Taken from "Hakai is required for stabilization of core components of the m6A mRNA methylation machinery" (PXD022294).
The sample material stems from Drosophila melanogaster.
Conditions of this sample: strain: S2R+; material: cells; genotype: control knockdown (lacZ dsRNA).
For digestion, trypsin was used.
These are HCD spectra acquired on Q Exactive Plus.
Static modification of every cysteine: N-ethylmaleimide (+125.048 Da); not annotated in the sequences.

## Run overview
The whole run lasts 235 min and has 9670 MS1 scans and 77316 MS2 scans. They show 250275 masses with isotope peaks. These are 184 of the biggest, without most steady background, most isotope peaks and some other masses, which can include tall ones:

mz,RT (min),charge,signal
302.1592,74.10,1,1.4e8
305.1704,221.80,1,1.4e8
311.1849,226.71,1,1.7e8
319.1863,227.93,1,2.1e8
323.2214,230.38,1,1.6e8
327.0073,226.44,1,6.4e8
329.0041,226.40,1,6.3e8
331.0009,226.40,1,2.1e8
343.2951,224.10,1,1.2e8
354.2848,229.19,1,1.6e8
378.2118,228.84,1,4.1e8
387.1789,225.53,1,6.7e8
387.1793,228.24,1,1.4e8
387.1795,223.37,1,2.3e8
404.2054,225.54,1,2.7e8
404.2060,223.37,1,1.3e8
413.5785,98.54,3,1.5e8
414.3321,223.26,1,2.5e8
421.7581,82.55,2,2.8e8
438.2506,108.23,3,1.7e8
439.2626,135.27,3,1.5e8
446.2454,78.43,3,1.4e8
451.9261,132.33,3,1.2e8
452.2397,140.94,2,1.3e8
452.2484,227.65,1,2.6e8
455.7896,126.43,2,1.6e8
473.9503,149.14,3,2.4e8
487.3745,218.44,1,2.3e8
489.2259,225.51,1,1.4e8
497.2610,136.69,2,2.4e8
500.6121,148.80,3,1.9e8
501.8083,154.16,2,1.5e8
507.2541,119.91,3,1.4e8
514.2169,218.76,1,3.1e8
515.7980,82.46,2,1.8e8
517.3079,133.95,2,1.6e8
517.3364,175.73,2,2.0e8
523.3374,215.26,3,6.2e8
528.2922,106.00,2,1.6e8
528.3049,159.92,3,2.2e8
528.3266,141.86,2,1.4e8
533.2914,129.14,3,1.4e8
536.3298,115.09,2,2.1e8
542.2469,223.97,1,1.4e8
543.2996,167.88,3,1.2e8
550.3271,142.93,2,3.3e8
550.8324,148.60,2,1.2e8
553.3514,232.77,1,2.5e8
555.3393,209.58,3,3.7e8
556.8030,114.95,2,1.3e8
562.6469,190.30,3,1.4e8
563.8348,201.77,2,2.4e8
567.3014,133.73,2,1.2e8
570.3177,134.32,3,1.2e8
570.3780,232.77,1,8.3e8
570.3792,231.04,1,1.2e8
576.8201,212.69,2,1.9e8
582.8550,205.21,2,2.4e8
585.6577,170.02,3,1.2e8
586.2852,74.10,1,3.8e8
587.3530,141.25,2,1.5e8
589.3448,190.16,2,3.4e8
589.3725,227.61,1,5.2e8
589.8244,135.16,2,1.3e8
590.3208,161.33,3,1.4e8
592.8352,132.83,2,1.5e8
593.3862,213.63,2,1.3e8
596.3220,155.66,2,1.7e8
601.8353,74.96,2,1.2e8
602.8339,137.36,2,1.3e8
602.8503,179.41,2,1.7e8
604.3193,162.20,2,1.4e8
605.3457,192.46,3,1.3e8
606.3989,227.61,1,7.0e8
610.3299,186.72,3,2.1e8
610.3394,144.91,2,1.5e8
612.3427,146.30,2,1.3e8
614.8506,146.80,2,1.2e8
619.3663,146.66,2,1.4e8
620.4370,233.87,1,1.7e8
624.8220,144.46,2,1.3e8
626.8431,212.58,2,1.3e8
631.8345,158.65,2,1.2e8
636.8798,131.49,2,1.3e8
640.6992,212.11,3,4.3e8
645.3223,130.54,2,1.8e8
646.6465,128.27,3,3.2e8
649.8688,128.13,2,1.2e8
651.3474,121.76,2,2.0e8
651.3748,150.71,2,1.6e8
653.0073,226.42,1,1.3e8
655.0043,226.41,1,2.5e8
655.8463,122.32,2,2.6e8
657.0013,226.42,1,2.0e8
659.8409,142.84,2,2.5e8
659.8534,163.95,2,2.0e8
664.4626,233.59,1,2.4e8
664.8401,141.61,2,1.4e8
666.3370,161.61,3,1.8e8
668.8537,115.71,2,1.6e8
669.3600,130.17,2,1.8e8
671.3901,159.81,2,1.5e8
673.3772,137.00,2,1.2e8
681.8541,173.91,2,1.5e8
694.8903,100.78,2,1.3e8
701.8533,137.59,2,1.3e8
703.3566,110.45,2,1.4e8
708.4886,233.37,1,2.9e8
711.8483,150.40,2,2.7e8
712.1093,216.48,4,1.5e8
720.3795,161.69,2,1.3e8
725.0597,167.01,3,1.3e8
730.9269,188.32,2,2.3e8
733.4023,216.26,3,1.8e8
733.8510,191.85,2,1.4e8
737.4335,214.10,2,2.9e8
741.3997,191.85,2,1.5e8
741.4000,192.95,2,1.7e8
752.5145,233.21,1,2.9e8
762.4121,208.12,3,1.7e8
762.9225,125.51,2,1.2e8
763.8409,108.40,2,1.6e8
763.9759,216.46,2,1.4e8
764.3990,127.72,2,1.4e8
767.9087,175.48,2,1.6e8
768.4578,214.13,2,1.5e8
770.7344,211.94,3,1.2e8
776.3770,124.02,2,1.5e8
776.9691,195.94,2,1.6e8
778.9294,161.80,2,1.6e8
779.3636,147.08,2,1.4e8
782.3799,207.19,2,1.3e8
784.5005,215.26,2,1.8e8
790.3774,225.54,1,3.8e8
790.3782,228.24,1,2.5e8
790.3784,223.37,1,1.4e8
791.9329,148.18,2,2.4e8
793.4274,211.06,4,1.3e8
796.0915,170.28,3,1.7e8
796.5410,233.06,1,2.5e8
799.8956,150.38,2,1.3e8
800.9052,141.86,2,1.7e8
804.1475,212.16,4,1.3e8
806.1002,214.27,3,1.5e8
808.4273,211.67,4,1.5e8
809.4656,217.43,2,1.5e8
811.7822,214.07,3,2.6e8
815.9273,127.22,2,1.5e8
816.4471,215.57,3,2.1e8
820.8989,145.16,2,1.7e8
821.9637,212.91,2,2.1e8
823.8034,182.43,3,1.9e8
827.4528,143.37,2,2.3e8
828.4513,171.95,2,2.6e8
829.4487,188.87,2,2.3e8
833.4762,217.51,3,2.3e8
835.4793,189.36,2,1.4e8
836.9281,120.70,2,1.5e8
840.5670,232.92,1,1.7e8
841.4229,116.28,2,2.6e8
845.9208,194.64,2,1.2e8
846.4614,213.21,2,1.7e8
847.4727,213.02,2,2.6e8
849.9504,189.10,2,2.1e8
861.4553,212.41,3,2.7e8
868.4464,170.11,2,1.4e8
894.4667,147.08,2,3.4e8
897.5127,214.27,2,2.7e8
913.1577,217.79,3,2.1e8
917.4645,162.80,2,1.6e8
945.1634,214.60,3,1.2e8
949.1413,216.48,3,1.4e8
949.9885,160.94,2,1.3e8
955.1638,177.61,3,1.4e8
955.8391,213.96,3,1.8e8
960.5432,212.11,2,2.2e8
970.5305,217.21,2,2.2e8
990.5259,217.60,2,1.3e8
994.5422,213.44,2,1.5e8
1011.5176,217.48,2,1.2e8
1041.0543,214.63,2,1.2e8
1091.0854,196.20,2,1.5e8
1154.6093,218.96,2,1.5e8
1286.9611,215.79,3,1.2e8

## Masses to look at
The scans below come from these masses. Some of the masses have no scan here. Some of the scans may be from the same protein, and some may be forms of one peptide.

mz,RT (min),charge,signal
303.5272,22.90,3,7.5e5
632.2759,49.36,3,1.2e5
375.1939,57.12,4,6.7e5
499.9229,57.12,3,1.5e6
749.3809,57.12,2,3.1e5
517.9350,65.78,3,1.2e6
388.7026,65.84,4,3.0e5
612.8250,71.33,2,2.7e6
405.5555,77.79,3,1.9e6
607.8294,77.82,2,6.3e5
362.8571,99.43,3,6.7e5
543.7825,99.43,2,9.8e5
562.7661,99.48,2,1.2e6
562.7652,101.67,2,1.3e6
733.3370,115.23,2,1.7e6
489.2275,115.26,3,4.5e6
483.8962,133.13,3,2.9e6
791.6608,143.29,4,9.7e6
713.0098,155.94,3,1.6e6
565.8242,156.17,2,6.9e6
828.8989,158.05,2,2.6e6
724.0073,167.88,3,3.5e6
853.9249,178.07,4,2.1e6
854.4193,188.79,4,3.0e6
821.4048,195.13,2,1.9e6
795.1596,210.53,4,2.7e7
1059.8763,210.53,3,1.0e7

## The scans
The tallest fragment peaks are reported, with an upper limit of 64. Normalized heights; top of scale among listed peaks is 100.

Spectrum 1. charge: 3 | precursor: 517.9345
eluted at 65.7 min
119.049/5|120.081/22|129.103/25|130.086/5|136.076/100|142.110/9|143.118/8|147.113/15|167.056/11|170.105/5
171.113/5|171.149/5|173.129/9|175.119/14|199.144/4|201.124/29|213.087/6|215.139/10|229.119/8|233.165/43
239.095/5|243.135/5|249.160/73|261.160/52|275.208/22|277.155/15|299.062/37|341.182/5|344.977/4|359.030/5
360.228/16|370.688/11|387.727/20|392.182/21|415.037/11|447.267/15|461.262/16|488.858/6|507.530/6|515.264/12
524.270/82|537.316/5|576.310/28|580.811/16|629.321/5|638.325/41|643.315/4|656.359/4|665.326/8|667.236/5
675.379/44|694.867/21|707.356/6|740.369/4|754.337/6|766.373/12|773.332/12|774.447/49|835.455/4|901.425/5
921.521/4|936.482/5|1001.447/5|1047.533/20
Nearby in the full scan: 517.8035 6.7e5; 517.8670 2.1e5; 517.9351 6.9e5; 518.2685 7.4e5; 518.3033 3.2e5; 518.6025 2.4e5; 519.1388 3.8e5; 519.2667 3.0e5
Assigned peaks:
mz,ion
147.113,y1+
275.208,y2+
707.356,y6+
835.455,y7+
1047.533,y9+
524.270,y9++
580.811,y10++
638.325,y11++
694.867,y12++
277.155,b2+
392.182,b3+
129.103,y1-H2O+
130.086,y1-NH3+
515.264,y9-H2O++
629.321,y11-H2O++
249.160,a2+
201.124,LD-CO internal
213.087,PD internal
229.119,LD internal
341.182,PDK internal
136.076,immonium Y
Rank 1: YLDIPDKSETDKK
Certainty: 0.99
Competing matches: nothing close
From: RE02581p (Nrd1, Q5U158)

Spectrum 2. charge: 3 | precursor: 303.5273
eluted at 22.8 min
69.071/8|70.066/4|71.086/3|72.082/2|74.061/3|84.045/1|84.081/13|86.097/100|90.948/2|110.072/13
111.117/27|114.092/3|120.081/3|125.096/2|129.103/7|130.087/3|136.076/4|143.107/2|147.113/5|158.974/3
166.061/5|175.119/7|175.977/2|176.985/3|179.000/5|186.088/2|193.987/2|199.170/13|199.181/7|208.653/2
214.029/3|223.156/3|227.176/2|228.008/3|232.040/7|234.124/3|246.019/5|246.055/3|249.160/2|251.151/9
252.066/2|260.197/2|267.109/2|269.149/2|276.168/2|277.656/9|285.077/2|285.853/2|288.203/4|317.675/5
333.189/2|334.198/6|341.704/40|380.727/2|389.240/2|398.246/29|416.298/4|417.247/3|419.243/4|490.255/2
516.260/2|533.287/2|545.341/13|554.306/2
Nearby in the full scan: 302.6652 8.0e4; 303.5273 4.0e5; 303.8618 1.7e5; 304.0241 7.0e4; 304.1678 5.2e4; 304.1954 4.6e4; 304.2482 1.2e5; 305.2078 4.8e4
Assigned peaks:
mz,ion
147.113,y1+
74.061,y1++
416.298,y3+
208.653,y3++
545.341,y4+
341.704,y5++
398.246,y6++
227.176,b2+
129.103,y1-H2O+
130.087,y1-NH3+
333.189,y5-NH3++
389.240,y6-H2O++
199.181,a2+
223.156,LH-CO internal
251.151,LH internal
267.109,HE internal
84.045,immonium E-H2O
84.081,immonium K-NH3
86.097,immonium L/I
110.072,immonium H
Rank 1: ILHEIRK
Certainty: 0.80
Competing matches: nothing close
From: RE02581p (Nrd1, Q5U158), if the peptide is right

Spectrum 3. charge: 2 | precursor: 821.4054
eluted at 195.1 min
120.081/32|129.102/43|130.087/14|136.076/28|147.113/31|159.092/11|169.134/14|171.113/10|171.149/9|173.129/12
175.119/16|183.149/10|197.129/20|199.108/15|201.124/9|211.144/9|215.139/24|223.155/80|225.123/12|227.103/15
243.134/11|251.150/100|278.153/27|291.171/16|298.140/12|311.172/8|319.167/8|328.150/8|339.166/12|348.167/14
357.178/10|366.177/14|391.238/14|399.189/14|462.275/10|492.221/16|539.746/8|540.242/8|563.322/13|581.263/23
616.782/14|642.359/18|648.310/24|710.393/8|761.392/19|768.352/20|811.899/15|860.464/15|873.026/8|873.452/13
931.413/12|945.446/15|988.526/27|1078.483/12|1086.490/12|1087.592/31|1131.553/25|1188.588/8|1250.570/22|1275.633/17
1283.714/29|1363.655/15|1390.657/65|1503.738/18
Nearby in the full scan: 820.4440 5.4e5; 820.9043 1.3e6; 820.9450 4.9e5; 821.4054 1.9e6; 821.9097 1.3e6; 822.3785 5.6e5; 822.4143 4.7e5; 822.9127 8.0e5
Assigned peaks:
mz,ion
147.113,y1+
278.153,y2+
391.238,y3+
462.275,y4+
563.322,y5+
710.393,y6+
873.452,y7+
1188.588,y10+
1275.633,y11+
1390.657,y12+
1503.738,y13+
251.150,b2+
366.177,b3+
540.242,b5+
768.352,b7+
931.413,b8+
1078.483,b9+
539.746,b9++
1250.570,b11+
1363.655,b12+
129.102,y1-H2O+
130.087,y1-NH3+
348.167,b3-H2O+
581.263,b10-H2O++
616.782,b11-H2O++
223.155,a2+
811.899,prec-H2O++
173.129,SL-CO internal
201.124,SL internal
120.081,immonium F
136.076,immonium Y
Rank 1: HLDSSLDYFTALMK picked at isotope +1
Certainty: 0.99
Competing matches: nothing close
From: RE02581p (Nrd1, Q5U158)

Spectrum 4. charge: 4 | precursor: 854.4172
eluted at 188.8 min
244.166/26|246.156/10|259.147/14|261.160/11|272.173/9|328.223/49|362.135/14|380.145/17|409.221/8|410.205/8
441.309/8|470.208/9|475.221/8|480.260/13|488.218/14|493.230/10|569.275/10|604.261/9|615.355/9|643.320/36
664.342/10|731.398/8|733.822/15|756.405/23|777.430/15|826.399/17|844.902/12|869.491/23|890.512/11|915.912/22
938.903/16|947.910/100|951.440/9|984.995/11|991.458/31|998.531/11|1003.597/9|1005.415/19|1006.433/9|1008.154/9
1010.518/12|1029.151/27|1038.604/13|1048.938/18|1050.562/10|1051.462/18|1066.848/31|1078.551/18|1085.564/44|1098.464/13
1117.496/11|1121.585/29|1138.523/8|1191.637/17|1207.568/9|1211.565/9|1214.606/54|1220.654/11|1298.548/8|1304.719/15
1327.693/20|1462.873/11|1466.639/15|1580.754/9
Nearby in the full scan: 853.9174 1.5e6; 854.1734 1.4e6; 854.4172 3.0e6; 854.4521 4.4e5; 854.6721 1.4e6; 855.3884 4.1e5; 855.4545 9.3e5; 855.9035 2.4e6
Assigned peaks:
mz,ion
1117.496,y11+
1466.639,y14+
733.822,y14++
947.910,y18++
1005.415,y19++
1048.938,y20++
1098.464,y21++
1211.565,y23++
991.458,y29+++
1029.151,y30+++
1066.848,y31+++
328.223,b3+
441.309,b4+
915.912,y18-CH4SO++
938.903,y18-H2O++
Rank 1: TLLLGN(+0.98)GLHALIVSDPSPM(+15.99)PHDGFTTSESSSSK picked at isotope +2
Certainty: 0.85
Competing matches: nothing close
From: RE02581p (Nrd1, Q5U158)

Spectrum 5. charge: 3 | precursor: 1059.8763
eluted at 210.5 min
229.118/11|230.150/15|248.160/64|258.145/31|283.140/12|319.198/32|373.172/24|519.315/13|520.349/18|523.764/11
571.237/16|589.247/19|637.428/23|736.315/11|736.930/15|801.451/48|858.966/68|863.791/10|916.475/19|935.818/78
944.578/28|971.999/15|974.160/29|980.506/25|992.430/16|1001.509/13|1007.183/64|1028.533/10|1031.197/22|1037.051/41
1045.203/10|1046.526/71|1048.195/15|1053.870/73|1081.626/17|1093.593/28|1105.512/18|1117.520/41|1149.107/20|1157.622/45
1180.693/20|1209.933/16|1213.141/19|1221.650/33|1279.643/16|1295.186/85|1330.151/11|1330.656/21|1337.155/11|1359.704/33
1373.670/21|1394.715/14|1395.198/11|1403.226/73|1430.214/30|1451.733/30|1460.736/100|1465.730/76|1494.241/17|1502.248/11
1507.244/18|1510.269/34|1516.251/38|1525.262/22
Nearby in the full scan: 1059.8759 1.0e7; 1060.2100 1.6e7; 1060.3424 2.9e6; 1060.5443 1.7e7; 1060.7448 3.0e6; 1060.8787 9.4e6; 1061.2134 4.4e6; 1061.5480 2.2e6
Assigned peaks:
mz,ion
248.160,y2+
319.198,y3+
519.315,y5+
944.578,y9+
736.930,y13++
801.451,y14++
858.966,y15++
916.475,y16++
980.506,y17++
1037.051,y18++
1093.593,y19++
1157.622,y20++
1221.650,y21++
1295.186,y22++
1359.704,y23++
1403.226,y24++
1460.736,y25++
974.160,y25+++
1510.269,y26++
1007.183,y26+++
258.145,b3+
373.172,b4+
589.247,b6+
736.315,b7+
992.430,b9+
1105.512,b10+
1117.520,b19++
1330.151,b23++
1373.670,b24++
1430.214,b25++
1465.730,b26++
1516.251,b27++
971.999,y17-NH3++
1028.533,y18-NH3++
1149.107,y20-NH3++
1213.141,y21-NH3++
1394.715,y24-NH3++
1451.733,y25-H2O++
571.237,b6-H2O+
1507.244,b27-H2O++
230.150,a3+
1053.870,prec-H2O+++
1330.656,b23++ M+1
Rank 1: SAVDSEFQQILQDDETRRDQLLASLATK
Certainty: 0.99
Competing matches: nothing close
From: RE02581p (Nrd1, Q5U158)

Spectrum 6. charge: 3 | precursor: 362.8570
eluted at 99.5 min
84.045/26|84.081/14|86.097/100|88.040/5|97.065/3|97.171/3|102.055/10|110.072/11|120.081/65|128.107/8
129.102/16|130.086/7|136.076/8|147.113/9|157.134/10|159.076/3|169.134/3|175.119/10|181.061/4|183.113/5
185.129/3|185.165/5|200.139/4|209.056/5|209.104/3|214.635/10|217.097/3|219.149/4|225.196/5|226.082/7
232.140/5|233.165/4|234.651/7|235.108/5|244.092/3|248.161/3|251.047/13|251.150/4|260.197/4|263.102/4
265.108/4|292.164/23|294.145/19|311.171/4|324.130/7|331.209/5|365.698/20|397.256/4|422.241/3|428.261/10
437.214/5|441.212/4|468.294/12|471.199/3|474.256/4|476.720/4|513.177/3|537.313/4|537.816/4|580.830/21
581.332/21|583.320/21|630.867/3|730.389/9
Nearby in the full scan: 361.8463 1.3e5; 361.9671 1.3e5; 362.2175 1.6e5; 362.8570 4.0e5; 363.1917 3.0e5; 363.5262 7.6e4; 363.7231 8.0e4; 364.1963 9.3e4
Assigned peaks:
mz,ion
147.113,y1+
260.197,y2+
397.256,y3+
468.294,y4+
234.651,y4++
583.320,y5+
292.164,y5++
730.389,y6+
365.698,y6++
422.241,y7++
244.092,b2+
129.102,y1-H2O+
130.086,y1-NH3+
226.082,b2-H2O+
102.055,a1+
209.104,AH internal
235.108,FD-CO internal
251.150,HI internal
263.102,FD internal
324.130,DAH internal
437.214,DAHI internal
471.199,FDAH internal
84.045,immonium E-H2O
84.081,immonium K-NH3
86.097,immonium L/I
88.040,immonium D
110.072,immonium H
120.081,immonium F
Rank 1: ENIFDAHIK
Certainty: 0.99
Competing matches: nothing close
From: RE02581p (Nrd1, Q5U158)

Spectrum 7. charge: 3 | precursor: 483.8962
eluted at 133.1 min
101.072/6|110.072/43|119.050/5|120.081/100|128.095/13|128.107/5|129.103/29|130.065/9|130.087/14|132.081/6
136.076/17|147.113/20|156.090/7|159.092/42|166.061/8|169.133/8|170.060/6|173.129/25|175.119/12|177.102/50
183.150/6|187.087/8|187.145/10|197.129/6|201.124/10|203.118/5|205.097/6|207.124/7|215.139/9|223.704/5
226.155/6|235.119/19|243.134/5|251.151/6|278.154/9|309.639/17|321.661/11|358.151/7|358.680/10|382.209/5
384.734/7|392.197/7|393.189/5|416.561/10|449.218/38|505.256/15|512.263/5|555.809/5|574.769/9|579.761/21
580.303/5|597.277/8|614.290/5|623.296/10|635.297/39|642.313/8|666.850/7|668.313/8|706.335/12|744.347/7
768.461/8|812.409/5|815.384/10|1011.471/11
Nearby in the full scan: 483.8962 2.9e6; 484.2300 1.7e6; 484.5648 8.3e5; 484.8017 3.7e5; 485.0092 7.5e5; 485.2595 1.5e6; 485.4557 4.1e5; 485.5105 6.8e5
Assigned peaks:
mz,ion
147.113,y1+
278.154,y2+
392.197,y3+
449.218,y4+
635.297,y5+
706.335,y6+
1011.471,y9+
574.769,y10++
623.296,y11++
205.097,b2+
597.277,b6+
744.347,b7+
815.384,b8+
129.103,y1-H2O+
130.087,y1-NH3+
309.639,y5-NH3++
614.290,y11-H2O++
187.087,b2-H2O+
177.102,a2+
207.124,PH-CO internal
235.119,PH internal
358.151,WGN internal
393.189,PHGT internal
110.072,immonium H
120.081,immonium F
159.092,immonium W
Rank 1: GFPHGTFAWGNMK
Certainty: 0.99
Competing matches: nothing close
From: RE02581p (Nrd1, Q5U158)

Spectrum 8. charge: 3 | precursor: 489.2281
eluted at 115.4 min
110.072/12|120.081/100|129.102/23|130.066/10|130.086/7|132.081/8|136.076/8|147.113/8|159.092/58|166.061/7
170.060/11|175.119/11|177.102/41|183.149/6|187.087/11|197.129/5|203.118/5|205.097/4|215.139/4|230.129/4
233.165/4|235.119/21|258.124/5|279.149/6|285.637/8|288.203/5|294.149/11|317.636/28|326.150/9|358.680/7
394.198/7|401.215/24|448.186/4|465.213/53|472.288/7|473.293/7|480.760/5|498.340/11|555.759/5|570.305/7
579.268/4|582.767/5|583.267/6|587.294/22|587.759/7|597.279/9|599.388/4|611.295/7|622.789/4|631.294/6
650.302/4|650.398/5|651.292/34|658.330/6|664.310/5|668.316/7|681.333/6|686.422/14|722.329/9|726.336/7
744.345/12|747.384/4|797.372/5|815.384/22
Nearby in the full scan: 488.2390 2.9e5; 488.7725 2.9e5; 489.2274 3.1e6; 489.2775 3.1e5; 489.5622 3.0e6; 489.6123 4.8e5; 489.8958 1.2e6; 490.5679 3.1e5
Compared with scan 7, this peptide measures about 16.00 Da heavier. Recurring here: scan 7's b2+, b6+, b7+, b8+ and y1+. Shifted by that mass, divided by the ion's charge: scan 7's y2+ to 294.149, y4+ to 465.213, y5+ to 651.292, y6+ to 722.329, y10++ to 582.767.
Assigned peaks:
mz,ion
147.113,y1+
294.149,y2+
465.213,y4+
651.292,y5+
326.150,y5++
722.329,y6+
582.767,y10++
631.294,y11++
205.097,b2+
597.279,b6+
744.345,b7+
815.384,b8+
129.102,y1-H2O+
130.086,y1-NH3+
401.215,y4-CH4SO+
448.186,y4-NH3+
587.294,y5-CH4SO+
317.636,y5-NH3++
658.330,y6-CH4SO+
187.087,b2-H2O+
579.268,b6-H2O+
726.336,b7-H2O+
797.372,b8-H2O+
177.102,a2+
230.129,AW-CO internal
235.119,PH internal
258.124,AW internal
611.295,PHGTFA internal
110.072,immonium H
120.081,immonium F
159.092,immonium W
583.267,y10++ M+1
Rank 1: GFPHGTFAWGNM(+15.99)K
Certainty: 0.99
Competing matches: nothing close
From: RE02581p (Nrd1, Q5U158)

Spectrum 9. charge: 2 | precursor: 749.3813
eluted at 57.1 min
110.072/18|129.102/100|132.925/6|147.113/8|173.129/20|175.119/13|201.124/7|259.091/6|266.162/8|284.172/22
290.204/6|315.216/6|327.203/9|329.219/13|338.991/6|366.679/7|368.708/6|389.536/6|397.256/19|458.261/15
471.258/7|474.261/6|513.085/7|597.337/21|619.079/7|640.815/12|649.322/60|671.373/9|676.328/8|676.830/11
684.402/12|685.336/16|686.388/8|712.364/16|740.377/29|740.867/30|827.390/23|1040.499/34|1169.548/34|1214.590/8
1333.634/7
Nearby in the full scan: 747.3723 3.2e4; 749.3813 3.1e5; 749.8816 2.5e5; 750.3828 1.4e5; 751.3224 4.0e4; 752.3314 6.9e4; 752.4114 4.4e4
Assigned peaks:
mz,ion
147.113,y1+
284.172,y2+
397.256,y3+
597.337,y5+
712.364,y6+
827.390,y7+
1040.499,y9+
1169.548,y10+
649.322,y11++
201.124,b2+
329.219,b3+
458.261,b4+
671.373,b6+
1214.590,b11+
676.328,b12++
129.102,y1-H2O+
266.162,y2-H2O+
640.815,y11-NH3++
1333.634,b12-H2O+
173.129,a2+
740.377,prec-H2O++
740.867,prec-NH3++
471.258,KENV internal
110.072,immonium H
676.830,b12++ M+1
Rank 1: SLKENVDDAELHK
Certainty: 0.99
Competing matches: nothing close
From: RE02581p (Nrd1, Q5U158)

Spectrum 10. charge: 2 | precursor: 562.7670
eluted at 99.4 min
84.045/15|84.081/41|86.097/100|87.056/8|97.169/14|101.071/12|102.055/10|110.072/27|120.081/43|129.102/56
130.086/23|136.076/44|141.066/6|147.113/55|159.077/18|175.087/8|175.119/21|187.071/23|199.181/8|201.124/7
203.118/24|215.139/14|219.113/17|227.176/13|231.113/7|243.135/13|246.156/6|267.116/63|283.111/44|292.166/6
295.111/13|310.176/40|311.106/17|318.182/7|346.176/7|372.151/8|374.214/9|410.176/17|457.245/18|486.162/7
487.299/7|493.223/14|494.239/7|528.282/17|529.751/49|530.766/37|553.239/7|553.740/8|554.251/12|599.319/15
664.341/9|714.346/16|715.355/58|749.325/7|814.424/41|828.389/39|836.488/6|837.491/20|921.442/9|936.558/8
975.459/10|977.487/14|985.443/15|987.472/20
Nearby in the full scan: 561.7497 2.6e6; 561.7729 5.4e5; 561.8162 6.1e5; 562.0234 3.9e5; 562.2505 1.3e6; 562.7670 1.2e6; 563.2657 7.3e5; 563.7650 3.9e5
Assigned peaks:
mz,ion
175.119,y1+
246.156,y2+
374.214,y3+
487.299,y4+
715.355,y5+
814.424,y6+
977.487,y7+
311.106,b2+
410.176,b3+
346.176,b3-CH4SO+
283.111,a2+
530.766,prec-CH4SO++
554.251,prec-NH3++
84.045,immonium Q-NH3
86.097,immonium L/I
101.071,immonium Q
136.076,immonium Y
Rank 1: M(+15.99)YVCLQAR
Certainty: 0.99
Competing matches: nothing close
From: RE02581p (Nrd1, Q5U158)
Further peaks fit a co-eluting peptide: M(+15.99)FNDAAFYK/2 at m/z 561.75, with y1+ 147.113, b2+ 295.111, y2+ 310.176, y3+ 457.245, y4+ 528.282, y5+ 599.319, y6+ 714.346, y7+ 828.389, y8+ 975.459

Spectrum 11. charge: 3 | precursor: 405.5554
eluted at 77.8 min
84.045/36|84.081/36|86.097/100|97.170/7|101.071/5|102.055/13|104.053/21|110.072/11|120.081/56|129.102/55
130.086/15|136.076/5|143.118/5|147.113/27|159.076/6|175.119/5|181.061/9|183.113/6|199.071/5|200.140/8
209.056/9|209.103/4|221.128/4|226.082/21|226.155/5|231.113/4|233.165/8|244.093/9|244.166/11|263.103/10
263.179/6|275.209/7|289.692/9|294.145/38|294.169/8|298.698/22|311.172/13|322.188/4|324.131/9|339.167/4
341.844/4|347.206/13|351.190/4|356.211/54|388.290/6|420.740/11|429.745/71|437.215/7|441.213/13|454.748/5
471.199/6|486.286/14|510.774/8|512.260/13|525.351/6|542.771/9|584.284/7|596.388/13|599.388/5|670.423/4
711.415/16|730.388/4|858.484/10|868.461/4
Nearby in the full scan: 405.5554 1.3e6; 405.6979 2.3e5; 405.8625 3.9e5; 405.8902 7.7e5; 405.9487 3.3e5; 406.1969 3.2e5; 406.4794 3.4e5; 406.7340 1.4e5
Against scan 6, the neutral mass is about 128.10 Da heavier. Shared peaks include that scan's b2+ and y1+. Shifted by that mass, divided by the ion's charge: scan 6's y2+ to 388.290 (y3+ here), y3+ to 525.351 (y4+ here), y4+ to 596.388 (y5+ here), y4++ to 298.698 (y5++ here), y5+ to 711.415 (y6+ here).
Assigned peaks:
mz,ion
147.113,y1+
275.209,y2+
388.290,y3+
525.351,y4+
263.179,y4++
596.388,y5+
298.698,y5++
711.415,y6+
356.211,y6++
858.484,y7+
429.745,y7++
486.286,y8++
244.093,b2+
129.102,y1-H2O+
130.086,y1-NH3+
347.206,y6-H2O++
420.740,y7-H2O++
226.082,b2-H2O+
339.167,b3-H2O+
102.055,a1+
209.103,AH internal
263.103,FD internal
322.188,AHI internal
324.131,DAH internal
437.215,DAHI internal
471.199,FDAH internal
84.045,immonium E-H2O
84.081,immonium K-NH3
86.097,immonium L/I
110.072,immonium H
120.081,immonium F
Rank 1: ENIFDAHIKK
Certainty: 0.99
Competing matches: nothing close
From: RE02581p (Nrd1, Q5U158)

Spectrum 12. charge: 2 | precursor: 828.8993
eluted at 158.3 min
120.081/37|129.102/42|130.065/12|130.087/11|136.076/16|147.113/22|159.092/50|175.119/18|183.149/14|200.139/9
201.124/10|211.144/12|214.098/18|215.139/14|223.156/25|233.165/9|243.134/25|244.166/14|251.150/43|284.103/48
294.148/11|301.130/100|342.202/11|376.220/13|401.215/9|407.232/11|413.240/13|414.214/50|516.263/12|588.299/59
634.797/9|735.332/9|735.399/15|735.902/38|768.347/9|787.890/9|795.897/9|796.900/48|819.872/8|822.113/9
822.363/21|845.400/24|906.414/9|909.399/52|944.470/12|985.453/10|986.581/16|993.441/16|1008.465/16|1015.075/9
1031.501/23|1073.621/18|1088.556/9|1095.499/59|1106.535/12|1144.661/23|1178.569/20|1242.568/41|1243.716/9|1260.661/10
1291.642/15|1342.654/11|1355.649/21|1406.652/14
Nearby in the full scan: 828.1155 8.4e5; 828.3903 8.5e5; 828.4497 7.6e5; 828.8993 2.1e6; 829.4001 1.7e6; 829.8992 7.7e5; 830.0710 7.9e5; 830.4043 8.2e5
Assigned peaks:
mz,ion
147.113,y1+
294.148,y2+
407.232,y3+
1406.652,y12+
251.150,b2+
768.347,b7+
129.102,y1-H2O+
130.087,y1-NH3+
1342.654,y12-CH4SO+
223.156,a2+
796.900,prec-CH4SO++
120.081,immonium F
136.076,immonium Y
Rank 1: HLDSSLDYFTALM(+15.99)K
Certainty: 0.90
Competing matches: nothing close
From: RE02581p (Nrd1, Q5U158)
Further peaks fit a co-eluting peptide: WNLFSVSSM(+15.99)PDTQK/2 at m/z 828.39, with b2+ 301.130, y3+ 376.220, b3+ 414.214, y5+ 588.299, y6+ 735.332, y7+ 822.363, y8+ 909.399, y9+ 1008.465, y10+ 1095.499, y11+ 1242.568, y12+ 1355.649

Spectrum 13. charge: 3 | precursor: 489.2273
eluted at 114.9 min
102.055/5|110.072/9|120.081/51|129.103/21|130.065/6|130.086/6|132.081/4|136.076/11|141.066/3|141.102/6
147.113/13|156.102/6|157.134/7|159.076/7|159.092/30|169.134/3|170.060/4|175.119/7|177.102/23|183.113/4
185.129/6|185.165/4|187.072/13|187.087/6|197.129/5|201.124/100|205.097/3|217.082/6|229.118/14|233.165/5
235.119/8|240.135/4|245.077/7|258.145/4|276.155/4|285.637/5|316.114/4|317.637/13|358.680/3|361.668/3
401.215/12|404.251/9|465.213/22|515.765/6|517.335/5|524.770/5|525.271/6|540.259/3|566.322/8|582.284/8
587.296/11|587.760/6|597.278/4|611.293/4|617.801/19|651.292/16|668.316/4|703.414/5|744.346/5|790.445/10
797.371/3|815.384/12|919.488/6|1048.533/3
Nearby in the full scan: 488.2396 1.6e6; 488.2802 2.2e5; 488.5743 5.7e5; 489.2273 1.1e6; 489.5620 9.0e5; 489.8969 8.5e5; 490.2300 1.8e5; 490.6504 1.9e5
Same precursor as scan 8 and at about the same time. The peaks in common include that scan's b2+, b6+, b7+, b8+, y1+, y4+ and y5+.
Assigned peaks:
mz,ion
147.113,y1+
465.213,y4+
651.292,y5+
361.668,y6++
205.097,b2+
597.278,b6+
744.346,b7+
815.384,b8+
129.103,y1-H2O+
130.086,y1-NH3+
401.215,y4-CH4SO+
587.296,y5-CH4SO+
317.637,y5-NH3++
187.087,b2-H2O+
797.371,b8-H2O+
177.102,a2+
540.259,PHGTF internal
611.293,PHGTFA internal
110.072,immonium H
120.081,immonium F
159.092,immonium W
Rank 1: GFPHGTFAWGNM(+15.99)K
Certainty: 0.99
Competing matches: nothing close
From: RE02581p (Nrd1, Q5U158)
Further peaks fit a co-eluting peptide: DIADEESWIKEK/3 at m/z 488.24, with b2+ 229.118, y2+ 276.155, y3+ 404.251, y4+ 517.335, y5+ 703.414, y6+ 790.445, y7+ 919.488, y8+ 1048.533

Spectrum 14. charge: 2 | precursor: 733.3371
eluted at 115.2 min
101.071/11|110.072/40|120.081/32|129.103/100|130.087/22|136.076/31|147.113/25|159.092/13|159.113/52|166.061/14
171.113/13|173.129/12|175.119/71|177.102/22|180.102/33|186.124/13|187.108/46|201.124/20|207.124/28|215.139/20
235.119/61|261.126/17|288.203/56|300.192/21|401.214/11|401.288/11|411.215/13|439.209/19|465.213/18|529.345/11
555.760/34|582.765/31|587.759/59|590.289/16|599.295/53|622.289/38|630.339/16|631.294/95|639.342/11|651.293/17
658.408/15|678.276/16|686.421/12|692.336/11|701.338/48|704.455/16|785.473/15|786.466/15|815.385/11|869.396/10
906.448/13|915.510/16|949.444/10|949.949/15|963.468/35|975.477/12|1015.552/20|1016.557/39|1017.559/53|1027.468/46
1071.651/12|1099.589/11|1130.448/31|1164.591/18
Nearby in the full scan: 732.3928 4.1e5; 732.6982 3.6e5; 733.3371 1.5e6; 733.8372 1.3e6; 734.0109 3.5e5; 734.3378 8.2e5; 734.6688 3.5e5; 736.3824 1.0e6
The same neutral mass as scan 13, at another charge and at about the same time. The peaks in common include scan 13's b8+, y1+, y4+ and y5+.
Assigned peaks:
mz,ion
147.113,y1+
465.213,y4+
651.293,y5+
869.396,y7+
1027.468,y9+
582.765,y10++
631.294,y11++
439.209,b4+
815.385,b8+
129.103,y1-H2O+
130.087,y1-NH3+
401.214,y4-CH4SO+
906.448,y8-CH4SO+
963.468,y9-CH4SO+
599.295,y11-CH4SO++
622.289,y11-H2O++
177.102,a2+
411.215,a4+
701.338,prec-CH4SO++
110.072,immonium H
120.081,immonium F
159.092,immonium W
Rank 1: GFPHGTFAWGNM(+15.99)K
Certainty: 0.99
Competing matches: nothing close
From: RE02581p (Nrd1, Q5U158)

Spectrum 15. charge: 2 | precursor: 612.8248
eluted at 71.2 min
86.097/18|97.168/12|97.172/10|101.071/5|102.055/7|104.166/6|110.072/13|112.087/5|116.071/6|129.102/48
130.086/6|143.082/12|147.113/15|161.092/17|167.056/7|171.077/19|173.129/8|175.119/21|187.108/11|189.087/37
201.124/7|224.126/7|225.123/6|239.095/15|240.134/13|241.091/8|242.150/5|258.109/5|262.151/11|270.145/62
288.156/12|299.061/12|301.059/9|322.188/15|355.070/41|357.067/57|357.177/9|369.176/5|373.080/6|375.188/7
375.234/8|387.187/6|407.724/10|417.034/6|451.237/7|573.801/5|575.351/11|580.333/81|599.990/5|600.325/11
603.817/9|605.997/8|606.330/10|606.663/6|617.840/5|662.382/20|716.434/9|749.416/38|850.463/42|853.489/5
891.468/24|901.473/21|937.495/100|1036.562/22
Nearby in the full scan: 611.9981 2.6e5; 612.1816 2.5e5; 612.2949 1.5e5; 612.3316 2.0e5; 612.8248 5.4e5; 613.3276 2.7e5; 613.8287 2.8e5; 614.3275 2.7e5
Assigned peaks:
mz,ion
175.119,y1+
262.151,y2+
375.234,y3+
575.351,y5+
662.382,y6+
749.416,y7+
850.463,y8+
937.495,y9+
1036.562,y10+
189.087,b2+
288.156,b3+
375.188,b4+
171.077,b2-H2O+
270.145,b3-H2O+
357.177,b4-H2O+
161.092,a2+
603.817,prec-H2O++
173.129,TV-CO internal
187.108,VS internal
201.124,TV internal
86.097,immonium L/I
112.087,immonium R-NH3
Rank 1: STVSTSSSIISR
Certainty: 0.99
Competing matches: nothing close
From: RE02581p (Nrd1, Q5U158)

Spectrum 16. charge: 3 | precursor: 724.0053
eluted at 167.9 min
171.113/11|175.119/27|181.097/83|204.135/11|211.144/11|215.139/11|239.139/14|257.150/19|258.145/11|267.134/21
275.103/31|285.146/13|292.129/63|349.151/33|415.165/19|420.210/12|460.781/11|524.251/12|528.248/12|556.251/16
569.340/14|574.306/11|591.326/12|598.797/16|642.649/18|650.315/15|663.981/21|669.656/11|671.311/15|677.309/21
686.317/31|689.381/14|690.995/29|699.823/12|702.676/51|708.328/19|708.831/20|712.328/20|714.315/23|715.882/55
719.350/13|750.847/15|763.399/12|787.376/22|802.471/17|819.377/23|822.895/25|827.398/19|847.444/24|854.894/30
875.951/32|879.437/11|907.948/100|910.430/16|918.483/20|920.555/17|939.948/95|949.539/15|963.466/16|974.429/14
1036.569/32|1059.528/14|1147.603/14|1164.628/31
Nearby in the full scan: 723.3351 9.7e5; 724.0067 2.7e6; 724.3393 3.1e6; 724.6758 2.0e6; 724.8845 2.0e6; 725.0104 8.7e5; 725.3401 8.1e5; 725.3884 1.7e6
Assigned peaks:
mz,ion
420.210,y4+
714.315,y6+
827.398,y7+
974.429,y8+
556.251,y9++
677.309,y11++
750.847,y12++
819.377,y13++
854.894,y14++
939.948,y16++
669.656,y17+++
292.129,b2+
349.151,b3+
1059.528,b9+
598.797,b10++
258.145,y2-H2O+
650.315,y6-CH4SO+
763.399,y7-CH4SO+
910.430,y8-CH4SO+
524.251,y9-CH4SO++
787.376,y13-CH4SO++
822.895,y14-CH4SO++
907.948,y16-CH4SO++
275.103,b2-NH3+
702.676,prec-CH4SO+++
Rank 1: YQGLAHFLEHM(+15.99)IFM(+15.99)GSEK
Certainty: 0.99
Competing matches: nothing close
From: RE02581p (Nrd1, Q5U158)

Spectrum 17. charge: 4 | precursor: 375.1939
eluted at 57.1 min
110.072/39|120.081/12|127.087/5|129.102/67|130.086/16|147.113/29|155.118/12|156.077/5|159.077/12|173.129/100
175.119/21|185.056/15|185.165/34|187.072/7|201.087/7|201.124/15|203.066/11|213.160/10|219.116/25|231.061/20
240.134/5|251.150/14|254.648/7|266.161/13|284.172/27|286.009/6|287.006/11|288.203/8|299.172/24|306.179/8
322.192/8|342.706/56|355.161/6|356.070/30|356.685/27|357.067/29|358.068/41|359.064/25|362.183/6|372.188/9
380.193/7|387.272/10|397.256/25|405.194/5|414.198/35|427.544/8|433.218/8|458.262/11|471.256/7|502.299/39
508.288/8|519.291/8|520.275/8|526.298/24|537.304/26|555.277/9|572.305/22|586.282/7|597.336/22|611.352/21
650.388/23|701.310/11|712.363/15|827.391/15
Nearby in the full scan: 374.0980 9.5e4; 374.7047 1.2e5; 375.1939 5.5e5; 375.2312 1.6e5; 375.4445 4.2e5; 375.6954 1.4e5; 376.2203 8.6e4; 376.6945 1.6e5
The same neutral mass as scan 9, in a different charge state and at about the same time. Recurring here: that scan's b2+, b4+, y1+, y2+, y3+, y5+, y6+ and y7+.
Assigned peaks:
mz,ion
147.113,y1+
284.172,y2+
397.256,y3+
526.298,y4+
597.336,y5+
299.172,y5++
712.363,y6+
356.685,y6++
827.391,y7+
414.198,y7++
433.218,y11+++
201.124,b2+
458.262,b4+
572.305,b5+
129.102,y1-H2O+
130.086,y1-NH3+
266.161,y2-H2O+
508.288,y4-H2O+
254.648,y4-H2O++
405.194,y7-H2O++
555.277,b5-NH3+
173.129,a2+
159.077,DA-CO internal
187.072,DA internal
201.087,AE internal
203.066,DD-CO internal
231.061,DD internal
251.150,LH internal
362.183,ELH-H2O internal
372.188,KEN internal
380.193,ELH internal
471.256,KENV internal
110.072,immonium H
Rank 1: SLKENVDDAELHK
Certainty: 0.99
Competing matches: nothing close
From: RE02581p (Nrd1, Q5U158)

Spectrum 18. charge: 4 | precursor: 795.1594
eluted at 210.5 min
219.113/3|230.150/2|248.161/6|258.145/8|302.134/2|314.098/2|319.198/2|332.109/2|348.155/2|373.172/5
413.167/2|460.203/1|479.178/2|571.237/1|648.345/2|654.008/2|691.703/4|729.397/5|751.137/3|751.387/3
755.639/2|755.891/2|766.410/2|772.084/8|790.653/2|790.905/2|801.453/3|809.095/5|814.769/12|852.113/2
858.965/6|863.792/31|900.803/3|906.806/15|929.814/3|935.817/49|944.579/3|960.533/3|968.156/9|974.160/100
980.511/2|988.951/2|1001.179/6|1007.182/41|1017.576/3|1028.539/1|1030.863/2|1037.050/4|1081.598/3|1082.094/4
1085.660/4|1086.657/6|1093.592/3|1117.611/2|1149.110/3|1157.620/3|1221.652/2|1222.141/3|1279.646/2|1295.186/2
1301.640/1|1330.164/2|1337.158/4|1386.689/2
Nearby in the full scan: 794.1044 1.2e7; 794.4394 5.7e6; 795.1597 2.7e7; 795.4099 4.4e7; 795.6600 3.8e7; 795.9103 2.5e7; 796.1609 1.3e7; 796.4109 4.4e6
The same neutral mass as scan 5, at another charge and at about the same time. Recurring here: scan 5's y17++, y18++, y19++, y20++, y21++, y22++, y25+++ and y26+++.
Assigned peaks:
mz,ion
248.161,y2+
319.198,y3+
944.579,y9+
801.453,y14++
858.965,y15++
980.511,y17++
654.008,y17+++
1037.050,y18++
691.703,y18+++
1093.592,y19++
729.397,y19+++
1157.620,y20++
772.084,y20+++
1221.652,y21++
814.769,y21+++
1295.186,y22++
863.792,y22+++
906.806,y23+++
935.817,y24+++
974.160,y25+++
1007.182,y26+++
755.639,y26++++
1030.863,y27+++
258.145,b3+
373.172,b4+
460.203,b5+
1028.539,y18-NH3++
1149.110,y20-NH3++
571.237,b6-H2O+
230.150,a3+
790.653,prec-H2O++++
790.905,prec-NH3++++
302.134,VDS internal
314.098,DSE-H2O internal
332.109,DSE internal
479.178,DSEF internal
755.891,y26++++ M+1
Rank 1: SAVDSEFQQILQDDETRRDQLLASLATK
Certainty: 0.99
Competing matches: nothing close
From: RE02581p (Nrd1, Q5U158)

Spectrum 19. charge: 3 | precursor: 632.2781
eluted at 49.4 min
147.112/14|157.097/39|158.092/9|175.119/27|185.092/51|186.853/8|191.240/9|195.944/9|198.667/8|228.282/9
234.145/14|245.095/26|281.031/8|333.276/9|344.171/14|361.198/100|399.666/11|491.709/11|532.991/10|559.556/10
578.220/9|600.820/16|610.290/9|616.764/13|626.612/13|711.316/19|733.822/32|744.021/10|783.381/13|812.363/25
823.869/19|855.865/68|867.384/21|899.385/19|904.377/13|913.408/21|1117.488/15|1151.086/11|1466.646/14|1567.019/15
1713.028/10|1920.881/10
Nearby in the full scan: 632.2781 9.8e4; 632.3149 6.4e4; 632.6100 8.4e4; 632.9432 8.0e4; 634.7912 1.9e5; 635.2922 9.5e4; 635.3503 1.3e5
Assigned peaks:
mz,ion
147.112,y1+
234.145,y2+
711.316,y7+
812.363,y8+
913.408,y9+
1117.488,y11+
616.764,y12++
1466.646,y14+
733.822,y14++
855.865,y16++
899.385,y17++
185.092,b2+
491.709,b9++
823.869,y16-CH4SO++
867.384,y17-CH4SO++
157.097,a2+
245.095,PM(+15.99) internal
Rank 1: PSPM(+15.99)PHDGFTTSESSSSK
Certainty: 0.98
Competing matches: nothing close
From: RE02581p (Nrd1, Q5U158)

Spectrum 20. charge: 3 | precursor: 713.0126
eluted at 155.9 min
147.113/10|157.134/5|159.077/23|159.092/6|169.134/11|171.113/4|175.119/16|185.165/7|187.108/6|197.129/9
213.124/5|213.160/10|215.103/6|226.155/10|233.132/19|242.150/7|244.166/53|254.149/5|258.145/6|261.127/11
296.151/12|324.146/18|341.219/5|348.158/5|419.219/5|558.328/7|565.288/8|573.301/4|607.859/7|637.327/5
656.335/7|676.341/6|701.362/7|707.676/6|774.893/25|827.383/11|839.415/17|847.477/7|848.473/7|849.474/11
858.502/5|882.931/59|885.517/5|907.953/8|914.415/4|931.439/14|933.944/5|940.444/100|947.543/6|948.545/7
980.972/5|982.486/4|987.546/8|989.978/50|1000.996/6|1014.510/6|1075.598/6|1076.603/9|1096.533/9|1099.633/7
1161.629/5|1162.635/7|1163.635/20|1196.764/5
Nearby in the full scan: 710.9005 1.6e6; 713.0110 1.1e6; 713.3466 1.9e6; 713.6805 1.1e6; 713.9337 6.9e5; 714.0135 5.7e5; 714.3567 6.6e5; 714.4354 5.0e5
Relative to scan 5, the neutral mass is about 1040.59 Da lighter. Recurring here: scan 5's b3+. Shifted by that mass, divided by the ion's charge: scan 5's y19++ to 573.301 (y9++ here), y20++ to 637.327 (y10++ here), y21++ to 701.362 (y11++ here), y22++ to 774.893 (y12++ here), y23++ to 839.415 (y13++ here).
Assigned peaks:
mz,ion
175.119,y1+
676.341,y5+
573.301,y9++
637.327,y10++
701.362,y11++
774.893,y12++
839.415,y13++
882.931,y14++
940.444,y15++
989.978,y16++
159.077,b2+
258.145,b3+
931.439,y15-H2O++
980.972,y16-H2O++
171.113,AV internal
187.108,VD-CO internal
215.103,VD internal
242.150,QI internal
Rank 1: SAVDSEFQQILQDDETRR
Certainty: 0.99
Competing matches: nothing close
From: RE02581p (Nrd1, Q5U158)

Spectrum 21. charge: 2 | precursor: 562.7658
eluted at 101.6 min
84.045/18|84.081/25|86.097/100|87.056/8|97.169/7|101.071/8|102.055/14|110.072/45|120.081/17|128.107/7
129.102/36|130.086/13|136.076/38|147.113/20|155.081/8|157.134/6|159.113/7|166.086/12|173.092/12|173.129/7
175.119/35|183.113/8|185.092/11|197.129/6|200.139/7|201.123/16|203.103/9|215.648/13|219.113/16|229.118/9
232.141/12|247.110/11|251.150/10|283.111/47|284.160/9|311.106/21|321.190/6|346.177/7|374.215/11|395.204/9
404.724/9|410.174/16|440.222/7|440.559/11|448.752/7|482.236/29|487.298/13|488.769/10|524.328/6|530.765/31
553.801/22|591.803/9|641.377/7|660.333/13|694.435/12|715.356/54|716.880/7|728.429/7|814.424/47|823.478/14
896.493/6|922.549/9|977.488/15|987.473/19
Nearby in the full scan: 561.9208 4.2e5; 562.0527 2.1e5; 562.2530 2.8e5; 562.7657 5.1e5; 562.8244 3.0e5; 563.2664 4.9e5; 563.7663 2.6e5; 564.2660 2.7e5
The same precursor as scan 10, but 2 min later. The peaks in common include that scan's b2+, b3+, y1+, y3+, y4+, y5+, y6+ and y7+.
Assigned peaks:
mz,ion
175.119,y1+
374.215,y3+
487.298,y4+
715.356,y5+
814.424,y6+
977.488,y7+
311.106,b2+
410.174,b3+
247.110,b2-CH4SO+
346.177,b3-CH4SO+
283.111,a2+
530.765,prec-CH4SO++
84.045,immonium Q-NH3
86.097,immonium L/I
101.071,immonium Q
136.076,immonium Y
Rank 1: M(+15.99)YVCLQAR
Certainty: 0.99
Competing matches: nothing close
From: RE02581p (Nrd1, Q5U158)

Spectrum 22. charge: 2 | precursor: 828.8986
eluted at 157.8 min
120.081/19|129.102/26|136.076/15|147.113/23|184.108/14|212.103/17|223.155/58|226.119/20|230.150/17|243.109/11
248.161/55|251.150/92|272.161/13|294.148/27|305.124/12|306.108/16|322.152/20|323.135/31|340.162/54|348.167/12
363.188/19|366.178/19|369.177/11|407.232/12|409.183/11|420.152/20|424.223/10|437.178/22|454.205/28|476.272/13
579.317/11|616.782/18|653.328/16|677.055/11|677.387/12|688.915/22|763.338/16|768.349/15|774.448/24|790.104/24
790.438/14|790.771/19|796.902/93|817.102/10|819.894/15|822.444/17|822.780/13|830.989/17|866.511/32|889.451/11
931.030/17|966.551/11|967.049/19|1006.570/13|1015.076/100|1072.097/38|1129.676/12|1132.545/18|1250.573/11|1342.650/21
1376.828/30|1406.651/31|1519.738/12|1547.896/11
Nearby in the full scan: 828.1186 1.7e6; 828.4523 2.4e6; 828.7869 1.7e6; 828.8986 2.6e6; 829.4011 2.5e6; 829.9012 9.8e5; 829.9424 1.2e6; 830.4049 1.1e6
The same precursor as scan 12 and at about the same time. Shared peaks include scan 12's b2+, b7+, y1+, y2+, y3+ and y12+.
Assigned peaks:
mz,ion
147.113,y1+
294.148,y2+
407.232,y3+
579.317,y5+
889.451,y7+
1406.651,y12+
1519.738,y13+
251.150,b2+
366.178,b3+
653.328,b6+
768.349,b7+
1250.573,b11+
129.102,y1-H2O+
230.150,y2-CH4SO+
1342.650,y12-CH4SO+
348.167,b3-H2O+
616.782,b11-H2O++
223.155,a2+
796.902,prec-CH4SO++
819.894,prec-H2O++
120.081,immonium F
136.076,immonium Y
Rank 1: HLDSSLDYFTALM(+15.99)K
Certainty: 0.99
Competing matches: nothing close
From: RE02581p (Nrd1, Q5U158)
Further peaks fit a co-eluting peptide: NPQNPAEALGNPPQRPLIVLDTK/3 at m/z 828.12, with b2+ 212.103, y2+ 248.161, b3+ 340.162, y3+ 363.188, b4+ 454.205, y4+ 476.272, y12+ 1376.828, y14+ 1547.896

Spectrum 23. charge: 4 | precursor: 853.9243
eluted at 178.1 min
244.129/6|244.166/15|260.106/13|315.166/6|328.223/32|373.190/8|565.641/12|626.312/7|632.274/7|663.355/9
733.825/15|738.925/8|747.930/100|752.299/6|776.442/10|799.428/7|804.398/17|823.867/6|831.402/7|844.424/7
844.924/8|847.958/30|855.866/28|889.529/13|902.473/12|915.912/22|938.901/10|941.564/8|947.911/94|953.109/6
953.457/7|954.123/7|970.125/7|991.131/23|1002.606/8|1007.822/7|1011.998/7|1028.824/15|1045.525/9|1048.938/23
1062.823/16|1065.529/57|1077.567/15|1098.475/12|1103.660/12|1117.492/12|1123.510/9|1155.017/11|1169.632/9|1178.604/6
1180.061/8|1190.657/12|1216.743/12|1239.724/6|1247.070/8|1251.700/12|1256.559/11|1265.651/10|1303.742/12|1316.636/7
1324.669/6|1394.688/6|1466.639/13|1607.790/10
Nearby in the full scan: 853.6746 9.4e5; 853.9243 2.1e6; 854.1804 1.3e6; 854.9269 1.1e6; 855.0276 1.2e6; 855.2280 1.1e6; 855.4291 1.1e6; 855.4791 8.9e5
Assigned peaks:
mz,ion
1117.492,y11+
1466.639,y14+
733.825,y14++
855.866,y16++
947.911,y18++
632.274,y18+++
1048.938,y20++
1098.475,y21++
1155.017,y22++
1247.070,y24++
991.131,y29+++
1028.824,y30+++
328.223,b3+
1103.660,b11+
1216.743,b12+
823.867,y16-CH4SO++
915.912,y18-CH4SO++
938.901,y18-H2O++
Rank 1: TLLLGNGLHALIVSDPSPM(+15.99)PHDGFTTSESSSSK picked at isotope +1
Certainty: 0.90
Competing matches: nothing close
From: RE02581p (Nrd1, Q5U158)

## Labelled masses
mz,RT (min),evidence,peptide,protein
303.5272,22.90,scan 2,ILHEIRK (uncertain),"Nrd1, if the peptide is right"
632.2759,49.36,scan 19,PSPM(+15.99)PHDGFTTSESSSSK,Nrd1
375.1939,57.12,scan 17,SLKENVDDAELHK,Nrd1
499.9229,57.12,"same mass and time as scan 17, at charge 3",SLKENVDDAELHK,Nrd1
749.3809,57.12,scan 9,SLKENVDDAELHK,Nrd1
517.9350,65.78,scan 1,YLDIPDKSETDKK,Nrd1
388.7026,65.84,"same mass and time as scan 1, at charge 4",YLDIPDKSETDKK,Nrd1
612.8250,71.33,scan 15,STVSTSSSIISR,Nrd1
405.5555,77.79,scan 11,ENIFDAHIKK,Nrd1
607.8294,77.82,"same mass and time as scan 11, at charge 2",ENIFDAHIKK,Nrd1
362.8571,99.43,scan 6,ENIFDAHIK,Nrd1
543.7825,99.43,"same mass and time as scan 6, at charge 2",ENIFDAHIK,Nrd1
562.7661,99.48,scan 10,M(+15.99)YVCLQAR,Nrd1
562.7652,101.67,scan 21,M(+15.99)YVCLQAR,Nrd1
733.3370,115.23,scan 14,GFPHGTFAWGNM(+15.99)K,Nrd1
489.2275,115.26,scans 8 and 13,GFPHGTFAWGNM(+15.99)K,Nrd1
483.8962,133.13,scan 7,GFPHGTFAWGNMK,Nrd1
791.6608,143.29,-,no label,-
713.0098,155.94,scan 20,SAVDSEFQQILQDDETRR,Nrd1
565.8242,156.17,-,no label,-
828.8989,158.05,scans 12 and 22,HLDSSLDYFTALM(+15.99)K,Nrd1
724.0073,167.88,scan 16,YQGLAHFLEHM(+15.99)IFM(+15.99)GSEK,Nrd1
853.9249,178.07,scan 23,TLLLGNGLHALIVSDPSPM(+15.99)PHDGFTTSESSSSK picked at isotope +1,Nrd1
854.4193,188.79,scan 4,TLLLGN(+0.98)GLHALIVSDPSPM(+15.99)PHDGFTTSESSSSK picked at isotope +2,Nrd1
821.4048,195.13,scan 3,HLDSSLDYFTALMK picked at isotope +1,Nrd1
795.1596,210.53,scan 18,SAVDSEFQQILQDDETRRDQLLASLATK,Nrd1
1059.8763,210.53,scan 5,SAVDSEFQQILQDDETRRDQLLASLATK,Nrd1

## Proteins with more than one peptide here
- Scans 1, 3, 4, 5, 6, 7, 8, 9, 10, 11, 12, 13, 14, 15, 16, 17, 18, 19, 20, 21, 22 and 23: 13 peptides of RE02581p (Nrd1, Q5U158). These scans cover residues 49-61, 65-109, 153-170, 174-183, 207-220, 234-287 and 302-309 of its 1147 residues. Scan 2 may belong here too.